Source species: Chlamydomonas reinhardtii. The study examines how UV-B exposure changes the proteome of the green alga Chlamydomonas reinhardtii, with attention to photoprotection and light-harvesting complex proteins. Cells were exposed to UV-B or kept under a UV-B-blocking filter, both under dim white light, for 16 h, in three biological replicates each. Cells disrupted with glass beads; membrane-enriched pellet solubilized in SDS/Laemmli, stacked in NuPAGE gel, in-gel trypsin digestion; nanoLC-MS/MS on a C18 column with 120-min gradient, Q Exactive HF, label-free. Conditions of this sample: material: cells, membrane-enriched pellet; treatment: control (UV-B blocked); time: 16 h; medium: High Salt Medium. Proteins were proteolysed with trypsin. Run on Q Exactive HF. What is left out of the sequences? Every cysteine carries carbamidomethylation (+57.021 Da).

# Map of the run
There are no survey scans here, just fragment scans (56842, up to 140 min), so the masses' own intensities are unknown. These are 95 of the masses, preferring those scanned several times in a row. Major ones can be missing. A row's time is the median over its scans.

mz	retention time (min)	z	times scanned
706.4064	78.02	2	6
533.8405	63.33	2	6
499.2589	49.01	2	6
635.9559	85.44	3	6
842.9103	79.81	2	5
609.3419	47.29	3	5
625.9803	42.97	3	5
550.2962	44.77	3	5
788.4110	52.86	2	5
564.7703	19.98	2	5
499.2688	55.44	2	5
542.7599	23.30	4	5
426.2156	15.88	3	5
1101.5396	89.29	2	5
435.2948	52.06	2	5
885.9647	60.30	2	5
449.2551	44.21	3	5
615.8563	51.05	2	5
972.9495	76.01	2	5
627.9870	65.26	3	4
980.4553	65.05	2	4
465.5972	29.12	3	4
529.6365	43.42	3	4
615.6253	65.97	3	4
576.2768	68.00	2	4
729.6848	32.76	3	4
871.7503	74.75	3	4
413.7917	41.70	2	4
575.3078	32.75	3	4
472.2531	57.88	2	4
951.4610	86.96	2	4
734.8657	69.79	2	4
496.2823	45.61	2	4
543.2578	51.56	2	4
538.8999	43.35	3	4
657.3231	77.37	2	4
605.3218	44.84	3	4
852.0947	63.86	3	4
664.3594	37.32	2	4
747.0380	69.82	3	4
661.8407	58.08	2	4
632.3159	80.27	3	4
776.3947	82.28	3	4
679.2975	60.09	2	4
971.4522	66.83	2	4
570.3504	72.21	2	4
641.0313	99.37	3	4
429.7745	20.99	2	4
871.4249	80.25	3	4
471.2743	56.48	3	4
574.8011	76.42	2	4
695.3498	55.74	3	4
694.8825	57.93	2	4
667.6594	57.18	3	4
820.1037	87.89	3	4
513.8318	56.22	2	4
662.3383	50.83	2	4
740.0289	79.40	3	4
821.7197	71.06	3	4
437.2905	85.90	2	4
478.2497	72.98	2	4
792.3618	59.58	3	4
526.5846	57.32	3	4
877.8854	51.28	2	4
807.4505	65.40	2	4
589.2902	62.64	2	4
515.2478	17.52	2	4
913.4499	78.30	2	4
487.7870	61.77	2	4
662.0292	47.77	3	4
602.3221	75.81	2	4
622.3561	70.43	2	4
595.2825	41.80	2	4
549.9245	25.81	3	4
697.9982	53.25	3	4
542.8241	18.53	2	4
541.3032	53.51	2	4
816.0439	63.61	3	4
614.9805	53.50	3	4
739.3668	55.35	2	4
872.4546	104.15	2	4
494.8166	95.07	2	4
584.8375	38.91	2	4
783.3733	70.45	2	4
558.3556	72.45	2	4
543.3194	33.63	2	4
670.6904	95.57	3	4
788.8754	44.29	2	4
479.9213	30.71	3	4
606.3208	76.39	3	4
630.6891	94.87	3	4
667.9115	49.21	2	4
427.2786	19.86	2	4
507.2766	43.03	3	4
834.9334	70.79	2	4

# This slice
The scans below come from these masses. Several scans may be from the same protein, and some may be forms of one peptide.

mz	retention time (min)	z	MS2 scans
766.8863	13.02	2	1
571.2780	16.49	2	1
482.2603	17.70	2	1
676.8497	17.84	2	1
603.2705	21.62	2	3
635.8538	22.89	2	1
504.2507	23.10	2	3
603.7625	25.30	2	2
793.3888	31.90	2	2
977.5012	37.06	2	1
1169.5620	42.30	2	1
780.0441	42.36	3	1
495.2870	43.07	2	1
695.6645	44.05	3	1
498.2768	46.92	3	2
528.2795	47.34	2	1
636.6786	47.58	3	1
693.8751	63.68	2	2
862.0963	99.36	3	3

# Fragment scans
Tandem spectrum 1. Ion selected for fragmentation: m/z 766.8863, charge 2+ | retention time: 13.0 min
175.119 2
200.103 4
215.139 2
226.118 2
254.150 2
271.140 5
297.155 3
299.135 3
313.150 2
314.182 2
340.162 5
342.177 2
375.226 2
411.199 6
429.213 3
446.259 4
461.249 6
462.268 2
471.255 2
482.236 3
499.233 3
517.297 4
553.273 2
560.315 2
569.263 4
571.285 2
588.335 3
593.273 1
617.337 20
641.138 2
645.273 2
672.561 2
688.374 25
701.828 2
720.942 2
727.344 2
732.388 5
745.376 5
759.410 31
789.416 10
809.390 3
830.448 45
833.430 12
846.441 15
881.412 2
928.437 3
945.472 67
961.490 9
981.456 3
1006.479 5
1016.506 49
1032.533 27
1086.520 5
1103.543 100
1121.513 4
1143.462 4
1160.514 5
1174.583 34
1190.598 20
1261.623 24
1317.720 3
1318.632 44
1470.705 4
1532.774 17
Marked peaks:
y1+: 175.12
int. QA: 200.10
b2+: 215.14
b3-H2O+: 254.15
int. AAAG: 271.14
y4+: 461.25
y5+: 560.32
y6+: 617.34
y7+: 688.37
y16-NH3++: 701.83
y8+: 759.41
y9+: 830.45
y10+: 945.47
y11+: 1016.51
y12-NH3+: 1086.52
y12+: 1103.54
y13+: 1174.58
y14+: 1261.62
y15+: 1318.63
precursor+: 1532.77
First choice: LTGSASADAAAGVSQAR
Posterior probability: 0.99
Source protein: Uncharacterized protein (CHLRE_03g163700v5, A0A2K3DWL3)

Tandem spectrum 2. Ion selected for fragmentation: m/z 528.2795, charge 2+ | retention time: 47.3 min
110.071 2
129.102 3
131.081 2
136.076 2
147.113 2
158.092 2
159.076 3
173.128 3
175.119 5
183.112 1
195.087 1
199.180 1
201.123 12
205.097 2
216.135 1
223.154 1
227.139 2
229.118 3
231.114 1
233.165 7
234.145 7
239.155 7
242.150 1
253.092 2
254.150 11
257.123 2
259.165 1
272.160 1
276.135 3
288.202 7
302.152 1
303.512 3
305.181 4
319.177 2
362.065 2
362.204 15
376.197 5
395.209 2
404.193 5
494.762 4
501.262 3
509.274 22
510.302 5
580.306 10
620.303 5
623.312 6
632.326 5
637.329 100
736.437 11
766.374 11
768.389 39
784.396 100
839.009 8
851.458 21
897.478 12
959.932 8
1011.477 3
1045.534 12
Marked peaks:
y1-H2O+: 129.10
a2+: 131.08
y1+: 147.11
b2+: 159.08
int. SL-CO: 173.13
int. SL-H2O: 183.11
int. SL: 201.12
int. FG: 205.10
y2-H2O+: 216.14
y2+: 234.15
b3-H2O+: 254.15
b3+: 272.16
int. FGA: 276.14
y3+: 305.18
y4+: 362.20
y5+: 509.27
y6+: 580.31
y7-NH3+: 620.30
y7+: 637.33
y8+: 784.40
y9+: 897.48
First choice: ASLFGAFGASK
Posterior probability: 0.99
Source protein: Mitochondrial carrier protein (CHLRE_06g295400v5, A0A2K3DQJ3)

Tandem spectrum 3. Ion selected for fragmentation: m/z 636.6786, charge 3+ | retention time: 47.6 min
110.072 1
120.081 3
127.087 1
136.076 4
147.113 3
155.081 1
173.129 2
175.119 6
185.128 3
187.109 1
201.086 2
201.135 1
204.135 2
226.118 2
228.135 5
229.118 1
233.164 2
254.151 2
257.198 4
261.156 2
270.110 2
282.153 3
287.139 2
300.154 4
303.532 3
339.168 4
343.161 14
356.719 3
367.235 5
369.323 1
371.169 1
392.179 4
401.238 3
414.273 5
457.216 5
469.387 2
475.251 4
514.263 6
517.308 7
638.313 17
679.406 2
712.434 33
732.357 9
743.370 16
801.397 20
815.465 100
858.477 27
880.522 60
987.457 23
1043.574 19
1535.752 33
Marked peaks:
y1+: 147.11
b2+: 201.09
b3-H2O+: 270.11
y7++: 356.72
y7+: 712.43
y9+: 880.52
b16+: 1535.75
First choice: (ac)-SASTGQQVQVPAPNAGLLK
Posterior probability: 0.90
Source protein: Mitochondrial carrier protein (CHLRE_06g295400v5, A0A2K3DQJ3)

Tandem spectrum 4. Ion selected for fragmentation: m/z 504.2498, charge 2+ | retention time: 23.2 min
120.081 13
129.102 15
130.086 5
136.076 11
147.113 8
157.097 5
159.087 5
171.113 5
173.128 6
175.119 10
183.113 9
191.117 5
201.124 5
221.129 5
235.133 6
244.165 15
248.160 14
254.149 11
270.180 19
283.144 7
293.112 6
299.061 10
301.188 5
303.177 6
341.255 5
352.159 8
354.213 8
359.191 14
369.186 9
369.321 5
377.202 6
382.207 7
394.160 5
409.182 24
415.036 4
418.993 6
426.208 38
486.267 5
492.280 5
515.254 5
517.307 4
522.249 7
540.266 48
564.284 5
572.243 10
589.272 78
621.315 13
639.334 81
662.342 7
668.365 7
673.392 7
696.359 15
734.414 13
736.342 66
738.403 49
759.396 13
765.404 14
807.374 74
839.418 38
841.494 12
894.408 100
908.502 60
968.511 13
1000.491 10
Marked peaks:
imm. F: 120.08
imm. Y: 136.08
a2+: 173.13
y1+: 175.12
b2-H2O+: 183.11
b2+: 201.12
a3+: 244.17
b3-H2O+: 254.15
y3-NH3+: 352.16
y3+: 369.19
y4-NH3+: 409.18
y4+: 426.21
b5-H2O+: 564.28
y5-NH3+: 572.24
y5+: 589.27
y6+: 736.34
y7+: 807.37
y8+: 894.41
First choice: LSAFYGPD(-h2o)R
Posterior probability: 0.90
Source protein: Chlorophyll a-b binding protein, chloroplastic (Lhcb3, Q9ZSJ4)

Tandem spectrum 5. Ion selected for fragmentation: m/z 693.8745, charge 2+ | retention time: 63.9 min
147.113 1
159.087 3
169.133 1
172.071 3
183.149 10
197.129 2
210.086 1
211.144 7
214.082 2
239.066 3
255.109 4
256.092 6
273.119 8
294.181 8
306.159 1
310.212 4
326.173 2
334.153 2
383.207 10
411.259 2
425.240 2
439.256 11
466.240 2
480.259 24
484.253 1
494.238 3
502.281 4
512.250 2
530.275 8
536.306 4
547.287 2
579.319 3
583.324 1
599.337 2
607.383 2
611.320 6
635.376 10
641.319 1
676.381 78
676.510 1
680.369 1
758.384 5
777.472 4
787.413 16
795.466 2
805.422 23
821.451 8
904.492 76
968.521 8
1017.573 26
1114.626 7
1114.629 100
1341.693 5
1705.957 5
Marked peaks:
y1+: 147.11
int. PV-CO: 169.13
b2+: 172.07
int. PI-CO: 183.15
int. PV: 197.13
int. PI: 211.14
b3-H2O+: 255.11
b3-NH3+: 256.09
b3+: 273.12
y2+: 294.18
int. WF-CO: 306.16
int. PIV: 310.21
int. VEP: 326.17
int. WF: 334.15
int. PVW: 383.21
int. TPIV: 411.26
int. VEPV: 425.24
int. PIVE: 439.26
y3+: 480.26
int. EPVW: 512.25
int. PVWF: 530.28
int. PIVEP: 536.31
y10-H2O++: 599.34
int. PIVEPV: 635.38
y5+: 676.38
y6-H2O+: 787.41
y6+: 805.42
y7+: 904.49
y8+: 1017.57
y9+: 1114.63
First choice: NGTPIVEPVWFK
Posterior probability: 0.99
Source protein: Chlorophyll a-b binding protein, chloroplastic (Lhcb3, Q9ZSJ4)

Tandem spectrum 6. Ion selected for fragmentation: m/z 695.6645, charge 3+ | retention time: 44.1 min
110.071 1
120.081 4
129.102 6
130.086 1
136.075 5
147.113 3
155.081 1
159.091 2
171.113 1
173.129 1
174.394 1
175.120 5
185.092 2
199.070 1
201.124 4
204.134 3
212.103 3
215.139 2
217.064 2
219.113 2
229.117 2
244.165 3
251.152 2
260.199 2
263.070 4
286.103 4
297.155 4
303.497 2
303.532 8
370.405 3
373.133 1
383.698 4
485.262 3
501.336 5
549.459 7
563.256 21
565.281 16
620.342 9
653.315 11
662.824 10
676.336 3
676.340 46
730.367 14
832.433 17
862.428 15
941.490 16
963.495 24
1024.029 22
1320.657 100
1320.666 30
Marked peaks:
imm. Y: 136.08
y1+: 175.12
b2-CH4SO+: 199.07
int. PN: 212.10
b2+: 263.07
y4+: 563.26
y5+: 676.34
y7+: 862.43
y8+: 963.50
y11+: 1320.66
First choice: M(ox)DPNYKPPYTSVLECVR
Posterior probability: 0.90
Source protein: Mitochondrial carrier protein (CHLRE_06g295400v5, A0A2K3DQJ3)

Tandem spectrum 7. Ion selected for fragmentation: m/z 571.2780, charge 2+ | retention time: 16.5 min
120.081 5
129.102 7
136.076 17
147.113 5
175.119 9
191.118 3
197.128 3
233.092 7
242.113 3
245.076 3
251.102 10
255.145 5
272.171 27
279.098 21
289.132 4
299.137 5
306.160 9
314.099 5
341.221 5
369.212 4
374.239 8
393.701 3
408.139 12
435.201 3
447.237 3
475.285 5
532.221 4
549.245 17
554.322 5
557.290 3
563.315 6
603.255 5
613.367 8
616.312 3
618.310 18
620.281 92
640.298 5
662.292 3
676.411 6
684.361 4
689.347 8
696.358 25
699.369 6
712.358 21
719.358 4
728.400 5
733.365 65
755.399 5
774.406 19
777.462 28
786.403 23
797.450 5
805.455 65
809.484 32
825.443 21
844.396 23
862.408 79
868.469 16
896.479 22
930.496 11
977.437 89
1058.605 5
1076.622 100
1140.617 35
Marked peaks:
y1-H2O+: 129.10
y1+: 147.11
b2+: 242.11
b3+: 299.14
y8++: 393.70
b5-H2O+: 435.20
y6+: 618.31
y7+: 689.35
y8+: 786.40
b10-H2O+: 862.41
b11-H2O+: 977.44
First choice: (fo)-VNGGPAGEGLDK
Posterior probability: 0.90
Source protein: Chlorophyll a-b binding protein, chloroplastic (Lhcb3, Q9ZSJ4)

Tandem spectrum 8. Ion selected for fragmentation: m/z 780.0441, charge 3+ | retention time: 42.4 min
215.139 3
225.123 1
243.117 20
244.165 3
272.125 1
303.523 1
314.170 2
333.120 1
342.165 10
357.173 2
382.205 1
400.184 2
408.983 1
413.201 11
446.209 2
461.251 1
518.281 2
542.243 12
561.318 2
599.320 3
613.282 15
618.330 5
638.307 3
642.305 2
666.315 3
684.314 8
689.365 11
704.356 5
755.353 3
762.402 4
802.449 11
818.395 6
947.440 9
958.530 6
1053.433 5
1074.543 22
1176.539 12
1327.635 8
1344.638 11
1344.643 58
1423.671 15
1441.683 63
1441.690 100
Marked peaks:
int. IT: 215.14
int. AEA: 272.13
a3+: 314.17
b3+: 342.17
b4+: 413.20
b5+: 542.24
b6+: 613.28
b7-H2O+: 666.32
b7+: 684.31
y6+: 704.36
b8+: 755.35
y7+: 818.40
y8+: 947.44
y10+: 1176.54
y12+: 1344.64
y13-H2O+: 1423.67
y13+: 1441.69
First choice: (ac)-AEVAEAAAAAPPATQENGEEITR
Posterior probability: 0.99
Source protein: Uncharacterized protein (CHLRE_06g278169v5, A8J927)
Probable second peptide in the scan: ELIQDGVIAGGM(ox)IPK (2+, m/z 778.92): y2+ 244.17, y6+ 618.33, y7+ 689.37, y8+ 802.45, y10+ 958.53

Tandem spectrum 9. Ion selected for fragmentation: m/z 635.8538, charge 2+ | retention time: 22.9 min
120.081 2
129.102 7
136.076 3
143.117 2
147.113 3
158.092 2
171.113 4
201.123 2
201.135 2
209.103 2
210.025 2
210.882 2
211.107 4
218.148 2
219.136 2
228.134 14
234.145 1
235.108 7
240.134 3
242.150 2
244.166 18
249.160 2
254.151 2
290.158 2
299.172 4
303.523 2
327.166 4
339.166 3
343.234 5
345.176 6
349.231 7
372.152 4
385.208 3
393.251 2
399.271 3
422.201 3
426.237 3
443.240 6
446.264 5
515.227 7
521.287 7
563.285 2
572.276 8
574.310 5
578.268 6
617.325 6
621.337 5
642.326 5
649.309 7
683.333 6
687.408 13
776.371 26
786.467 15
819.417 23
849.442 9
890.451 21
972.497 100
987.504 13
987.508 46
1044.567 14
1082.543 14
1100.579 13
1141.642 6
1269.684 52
Marked peaks:
y1-H2O+: 129.10
a2+: 143.12
y1+: 147.11
b2+: 171.11
y2+: 234.15
int. AGL: 242.15
y5+: 578.27
y6+: 649.31
y8+: 819.42
y9+: 890.45
y10+: 987.51
y11+: 1100.58
First choice: AVLPAGLAQESSK
Posterior probability: 0.98
Source protein: Importin N-terminal domain-containing protein (CHLRE_08g377450v5, A0A2K3DHS6)

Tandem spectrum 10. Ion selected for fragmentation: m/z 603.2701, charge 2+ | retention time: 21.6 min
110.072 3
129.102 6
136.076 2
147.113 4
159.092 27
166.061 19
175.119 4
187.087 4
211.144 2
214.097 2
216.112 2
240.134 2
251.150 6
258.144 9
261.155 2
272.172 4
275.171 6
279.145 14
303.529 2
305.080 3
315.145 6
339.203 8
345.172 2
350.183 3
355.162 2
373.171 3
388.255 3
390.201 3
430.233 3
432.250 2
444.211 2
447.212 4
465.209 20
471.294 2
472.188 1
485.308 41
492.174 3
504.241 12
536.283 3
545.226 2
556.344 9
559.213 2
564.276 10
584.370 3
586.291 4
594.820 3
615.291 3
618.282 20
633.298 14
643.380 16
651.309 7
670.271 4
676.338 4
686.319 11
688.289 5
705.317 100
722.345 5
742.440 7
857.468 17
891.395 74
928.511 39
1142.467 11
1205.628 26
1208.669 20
Marked peaks:
y1-H2O+: 129.10
y1+: 147.11
imm. W: 159.09
y2-H2O+: 258.14
b3+: 315.15
y3-NH3+: 373.17
y3+: 390.20
y5+: 504.24
y6+: 618.28
y7-NH3+: 688.29
y7+: 705.32
y8+: 891.40
First choice: AGWWSNGGNEK
Posterior probability: 0.99
Source protein: Chlorophyll a-b binding protein, chloroplastic (Lhcb3, Q9ZSJ4)

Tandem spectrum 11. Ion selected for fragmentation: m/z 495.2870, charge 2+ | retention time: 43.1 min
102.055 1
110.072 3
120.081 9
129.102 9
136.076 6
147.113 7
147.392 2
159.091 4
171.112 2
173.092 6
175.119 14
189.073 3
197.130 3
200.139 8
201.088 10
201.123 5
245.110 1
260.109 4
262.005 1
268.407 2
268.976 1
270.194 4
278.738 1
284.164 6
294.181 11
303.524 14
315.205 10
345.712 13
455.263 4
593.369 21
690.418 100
Marked peaks:
a1+: 102.06
imm. F: 120.08
y1-H2O+: 129.10
y1+: 147.11
int. AV: 171.11
a2+: 173.09
int. VP: 197.13
b2+: 201.09
int. SL: 201.12
y2+: 294.18
y6++: 345.71
y5+: 593.37
y6+: 690.42
First choice: EAVPVSLFK
Posterior probability: 0.99
Source protein: Uncharacterized protein (CHLRE_06g278169v5, A8J927)

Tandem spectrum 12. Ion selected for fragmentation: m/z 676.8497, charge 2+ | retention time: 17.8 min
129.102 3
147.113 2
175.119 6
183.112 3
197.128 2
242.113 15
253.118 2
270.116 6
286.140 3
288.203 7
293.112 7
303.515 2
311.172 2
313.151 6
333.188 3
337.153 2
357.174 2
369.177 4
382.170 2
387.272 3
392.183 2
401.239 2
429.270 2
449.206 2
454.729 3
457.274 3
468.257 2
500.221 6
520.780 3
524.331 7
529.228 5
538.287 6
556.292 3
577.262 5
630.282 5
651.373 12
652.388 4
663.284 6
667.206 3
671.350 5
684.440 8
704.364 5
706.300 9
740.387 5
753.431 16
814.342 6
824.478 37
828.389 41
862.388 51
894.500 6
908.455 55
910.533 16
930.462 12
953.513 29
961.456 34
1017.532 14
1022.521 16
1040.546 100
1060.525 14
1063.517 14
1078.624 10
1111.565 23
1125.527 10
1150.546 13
Marked peaks:
y1+: 175.12
b3+: 242.11
y2+: 288.20
b4+: 313.15
b5-H2O+: 382.17
y3+: 387.27
y8-H2O++: 468.26
y9++: 520.78
y4+: 524.33
b6+: 529.23
y10++: 556.29
y5+: 652.39
y6+: 753.43
y7+: 824.48
y8+: 953.51
y9-H2O+: 1022.52
y9+: 1040.55
First choice: (ac)-AAGASEATQHVLR
Posterior probability: 0.99
Source protein: Importin N-terminal domain-containing protein (CHLRE_08g377450v5, A0A2K3DHS6)

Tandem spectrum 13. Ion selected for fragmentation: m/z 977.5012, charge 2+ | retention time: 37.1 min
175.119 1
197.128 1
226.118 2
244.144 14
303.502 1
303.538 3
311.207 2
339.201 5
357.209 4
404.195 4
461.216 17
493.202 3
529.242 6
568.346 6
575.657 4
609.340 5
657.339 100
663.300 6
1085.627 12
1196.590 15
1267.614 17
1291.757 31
Marked peaks:
int. PV: 197.13
b3-H2O+: 226.12
b4-H2O+: 339.20
b4+: 357.21
y3+: 404.20
y4+: 461.22
y6+: 657.34
b13+: 1196.59
y13+: 1267.61
First choice: AATLLSQAGGDNPVPVGPCK as its M+2 isotope
Posterior probability: 0.90
Source protein: RRM domain-containing protein (CHLRE_04g213905v5, A0A2K3DTX1)

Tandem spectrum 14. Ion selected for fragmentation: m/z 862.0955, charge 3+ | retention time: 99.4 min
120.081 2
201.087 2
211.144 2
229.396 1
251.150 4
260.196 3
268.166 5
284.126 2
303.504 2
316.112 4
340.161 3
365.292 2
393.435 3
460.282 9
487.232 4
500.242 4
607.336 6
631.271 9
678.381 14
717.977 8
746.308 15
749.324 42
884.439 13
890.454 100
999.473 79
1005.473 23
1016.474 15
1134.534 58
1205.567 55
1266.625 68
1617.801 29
Marked peaks:
imm. F: 120.08
int. AE: 201.09
int. PL: 211.14
b2+: 251.15
y2+: 260.20
int. PLG: 268.17
int. PDA: 284.13
int. AED: 316.11
int. PGGQ: 340.16
y4+: 460.28
int. PGGQF: 487.23
b9++: 500.24
y5+: 607.34
int. PDAFAE: 631.27
y6+: 678.38
b8+: 884.44
y8+: 890.45
b9+: 999.47
y9+: 1005.47
y10+: 1134.53
y11+: 1205.57
b12+: 1266.63
First choice: LHPGGQFFDPLGLAEDPDAFAELK
Posterior probability: 0.99
Source protein: Chlorophyll a-b binding protein, chloroplastic (Lhcb3, Q9ZSJ4)

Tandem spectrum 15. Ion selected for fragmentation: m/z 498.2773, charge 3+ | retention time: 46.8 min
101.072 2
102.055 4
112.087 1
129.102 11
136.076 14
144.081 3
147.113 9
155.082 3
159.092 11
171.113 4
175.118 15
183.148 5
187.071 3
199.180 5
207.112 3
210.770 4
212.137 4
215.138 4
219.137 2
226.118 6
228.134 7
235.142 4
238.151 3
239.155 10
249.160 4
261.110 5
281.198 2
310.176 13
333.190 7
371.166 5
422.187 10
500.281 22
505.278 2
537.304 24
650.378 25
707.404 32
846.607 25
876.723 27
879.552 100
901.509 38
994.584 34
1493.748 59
Marked peaks:
imm. Q: 101.07
imm. E: 102.06
y1-H2O+: 129.10
imm. Y: 136.08
y1+: 147.11
imm. W: 159.09
y3++: 212.14
int. GLG: 228.13
y2+: 310.18
y5+: 537.30
y6+: 650.38
y7+: 707.40
First choice: KTIQWEGLGGLYK
Posterior probability: 0.99
Source protein: Mitochondrial carrier protein (CHLRE_06g295400v5, A0A2K3DQJ3)

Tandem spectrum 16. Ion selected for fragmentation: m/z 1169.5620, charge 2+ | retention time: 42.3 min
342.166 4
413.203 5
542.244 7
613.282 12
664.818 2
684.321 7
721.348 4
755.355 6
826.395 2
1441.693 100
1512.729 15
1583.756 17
The same neutral mass as scan 8, in a different charge state and at about the same time. Shared peaks include that scan's b3+, b4+, b5+, b6+, b7+, b8+ and y13+.
Marked peaks:
b3+: 342.17
b4+: 413.20
b5+: 542.24
b6+: 613.28
b7+: 684.32
y13++: 721.35
b8+: 755.36
b9+: 826.40
y13+: 1441.69
y14+: 1512.73
y15+: 1583.76
First choice: (ac)-AEVAEAAAAAPPATQENGEEITR
Posterior probability: 0.90
Source protein: Uncharacterized protein (CHLRE_06g278169v5, A8J927)

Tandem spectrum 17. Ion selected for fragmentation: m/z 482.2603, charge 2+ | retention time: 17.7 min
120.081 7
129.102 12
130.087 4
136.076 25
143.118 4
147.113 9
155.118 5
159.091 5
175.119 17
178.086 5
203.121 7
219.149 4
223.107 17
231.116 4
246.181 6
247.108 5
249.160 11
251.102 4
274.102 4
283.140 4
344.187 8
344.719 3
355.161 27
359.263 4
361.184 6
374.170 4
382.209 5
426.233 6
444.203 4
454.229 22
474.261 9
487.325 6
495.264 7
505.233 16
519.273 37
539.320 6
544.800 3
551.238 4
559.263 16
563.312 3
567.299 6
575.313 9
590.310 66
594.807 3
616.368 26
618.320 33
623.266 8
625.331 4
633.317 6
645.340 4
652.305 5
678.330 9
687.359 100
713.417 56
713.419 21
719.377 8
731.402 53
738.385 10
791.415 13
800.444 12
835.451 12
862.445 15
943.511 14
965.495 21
Marked peaks:
y1-H2O+: 129.10
y1-NH3+: 130.09
imm. Y: 136.08
y1+: 147.11
a2+: 223.11
b2+: 251.10
y3+: 359.26
y4+: 487.33
y5+: 616.37
y6+: 713.42
y7+: 800.44
First choice: YSPEQVLK
Posterior probability: 0.90
Source protein: Uncharacterized protein (CHLRE_06g278169v5, A8J927)

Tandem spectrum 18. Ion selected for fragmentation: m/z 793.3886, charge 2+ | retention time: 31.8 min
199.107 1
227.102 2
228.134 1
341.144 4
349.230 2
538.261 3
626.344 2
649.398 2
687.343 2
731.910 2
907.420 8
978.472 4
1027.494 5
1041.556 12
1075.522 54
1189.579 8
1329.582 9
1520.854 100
Marked peaks:
int. PEN: 341.14
y9++: 538.26
y5+: 687.34
y7+: 907.42
y8+: 978.47
y9+: 1075.52
y10+: 1189.58
First choice: AVPENPAGYSYYVR
Posterior probability: 0.90
Source protein: Uncharacterized protein (CHLRE_06g278169v5, A8J927)

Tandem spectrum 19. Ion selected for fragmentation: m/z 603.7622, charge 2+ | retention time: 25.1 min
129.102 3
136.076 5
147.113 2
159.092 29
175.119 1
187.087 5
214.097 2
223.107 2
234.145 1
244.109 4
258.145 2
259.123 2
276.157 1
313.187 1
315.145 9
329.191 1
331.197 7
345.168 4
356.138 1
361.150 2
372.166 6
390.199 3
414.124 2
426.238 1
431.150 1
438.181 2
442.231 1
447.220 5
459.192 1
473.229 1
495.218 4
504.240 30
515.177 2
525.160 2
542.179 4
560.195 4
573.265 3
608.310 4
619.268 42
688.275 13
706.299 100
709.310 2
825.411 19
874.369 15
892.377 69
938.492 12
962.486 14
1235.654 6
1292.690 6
Relative to scan 10, this peptide measures about 0.98 Da heavier. Recurring here: scan 10's b3+, y1+, y3+ and y5+. Shifted by that mass: scan 10's y6+ to 619.27, y7+ to 706.30, y8+ to 892.38.
Marked peaks:
y1-H2O+: 129.10
y1+: 147.11
imm. W: 159.09
y5-NH3++: 244.11
y2-H2O+: 258.15
y2+: 276.16
b3+: 315.15
y3+: 390.20
y8-NH3++: 438.18
y4+: 447.22
y5+: 504.24
y6+: 619.27
y7+: 706.30
y8-H2O+: 874.37
y8+: 892.38
First choice: AGWWSN(deam)GGNEK
Posterior probability: 0.99
Source protein: Chlorophyll a-b binding protein, chloroplastic (Lhcb3, Q9ZSJ4)

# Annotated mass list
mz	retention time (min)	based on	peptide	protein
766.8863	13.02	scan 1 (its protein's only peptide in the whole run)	LTGSASADAAAGVSQAR	Uncharacterized protein (A0A2K3DWL3) (rests on one peptide)
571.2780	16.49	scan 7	(fo)-VNGGPAGEGLDK	Lhcb3
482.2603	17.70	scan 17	YSPEQVLK	Uncharacterized protein (A8J927)
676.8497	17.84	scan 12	(ac)-AAGASEATQHVLR	Importin N-terminal domain-containing protein (A0A2K3DHS6)
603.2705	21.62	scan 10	AGWWSNGGNEK	Lhcb3
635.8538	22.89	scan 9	AVLPAGLAQESSK	Importin N-terminal domain-containing protein (A0A2K3DHS6)
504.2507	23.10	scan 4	LSAFYGPD(-h2o)R	Lhcb3
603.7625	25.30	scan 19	AGWWSN(deam)GGNEK	Lhcb3
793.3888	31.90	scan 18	AVPENPAGYSYYVR	Uncharacterized protein (A8J927)
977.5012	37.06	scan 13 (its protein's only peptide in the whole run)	AATLLSQAGGDNPVPVGPCK as its M+2 isotope	RRM domain-containing protein (A0A2K3DTX1) (rests on one peptide)
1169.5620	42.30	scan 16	(ac)-AEVAEAAAAAPPATQENGEEITR	Uncharacterized protein (A8J927)
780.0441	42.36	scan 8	(ac)-AEVAEAAAAAPPATQENGEEITR	Uncharacterized protein (A8J927)
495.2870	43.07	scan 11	EAVPVSLFK	Uncharacterized protein (A8J927)
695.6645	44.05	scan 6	M(ox)DPNYKPPYTSVLECVR	Mitochondrial carrier protein (A0A2K3DQJ3)
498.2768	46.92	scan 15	KTIQWEGLGGLYK	Mitochondrial carrier protein (A0A2K3DQJ3)
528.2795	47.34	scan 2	ASLFGAFGASK	Mitochondrial carrier protein (A0A2K3DQJ3)
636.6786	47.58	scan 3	(ac)-SASTGQQVQVPAPNAGLLK	Mitochondrial carrier protein (A0A2K3DQJ3)
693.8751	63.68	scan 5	NGTPIVEPVWFK	Lhcb3
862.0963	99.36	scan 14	LHPGGQFFDPLGLAEDPDAFAELK	Lhcb3

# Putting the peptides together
- Scans 2, 3, 6 and 15: 4 peptides of Mitochondrial carrier protein (CHLRE_06g295400v5, A0A2K3DQJ3). These scans cover residues 2-20, 68-80, 94-104 and 157-173 of its 318 residues.
- Scans 4, 5, 7, 10, 14 and 19: 5 peptides of Chlorophyll a-b binding protein, chloroplastic (Lhcb3, Q9ZSJ4). These scans cover residues 38-57, 124-135 and 179-214 of its 268 residues.
- Scans 8, 11, 16, 17 and 18: 4 peptides of Uncharacterized protein (CHLRE_06g278169v5, A8J927). These scans cover residues 2-32, 259-272 and 373-381 of its 505 residues.
- Scans 9 and 12: 2 peptides of Importin N-terminal domain-containing protein (CHLRE_08g377450v5, A0A2K3DHS6). These scans cover residues 2-14 and 101-113 of its 1233 residues.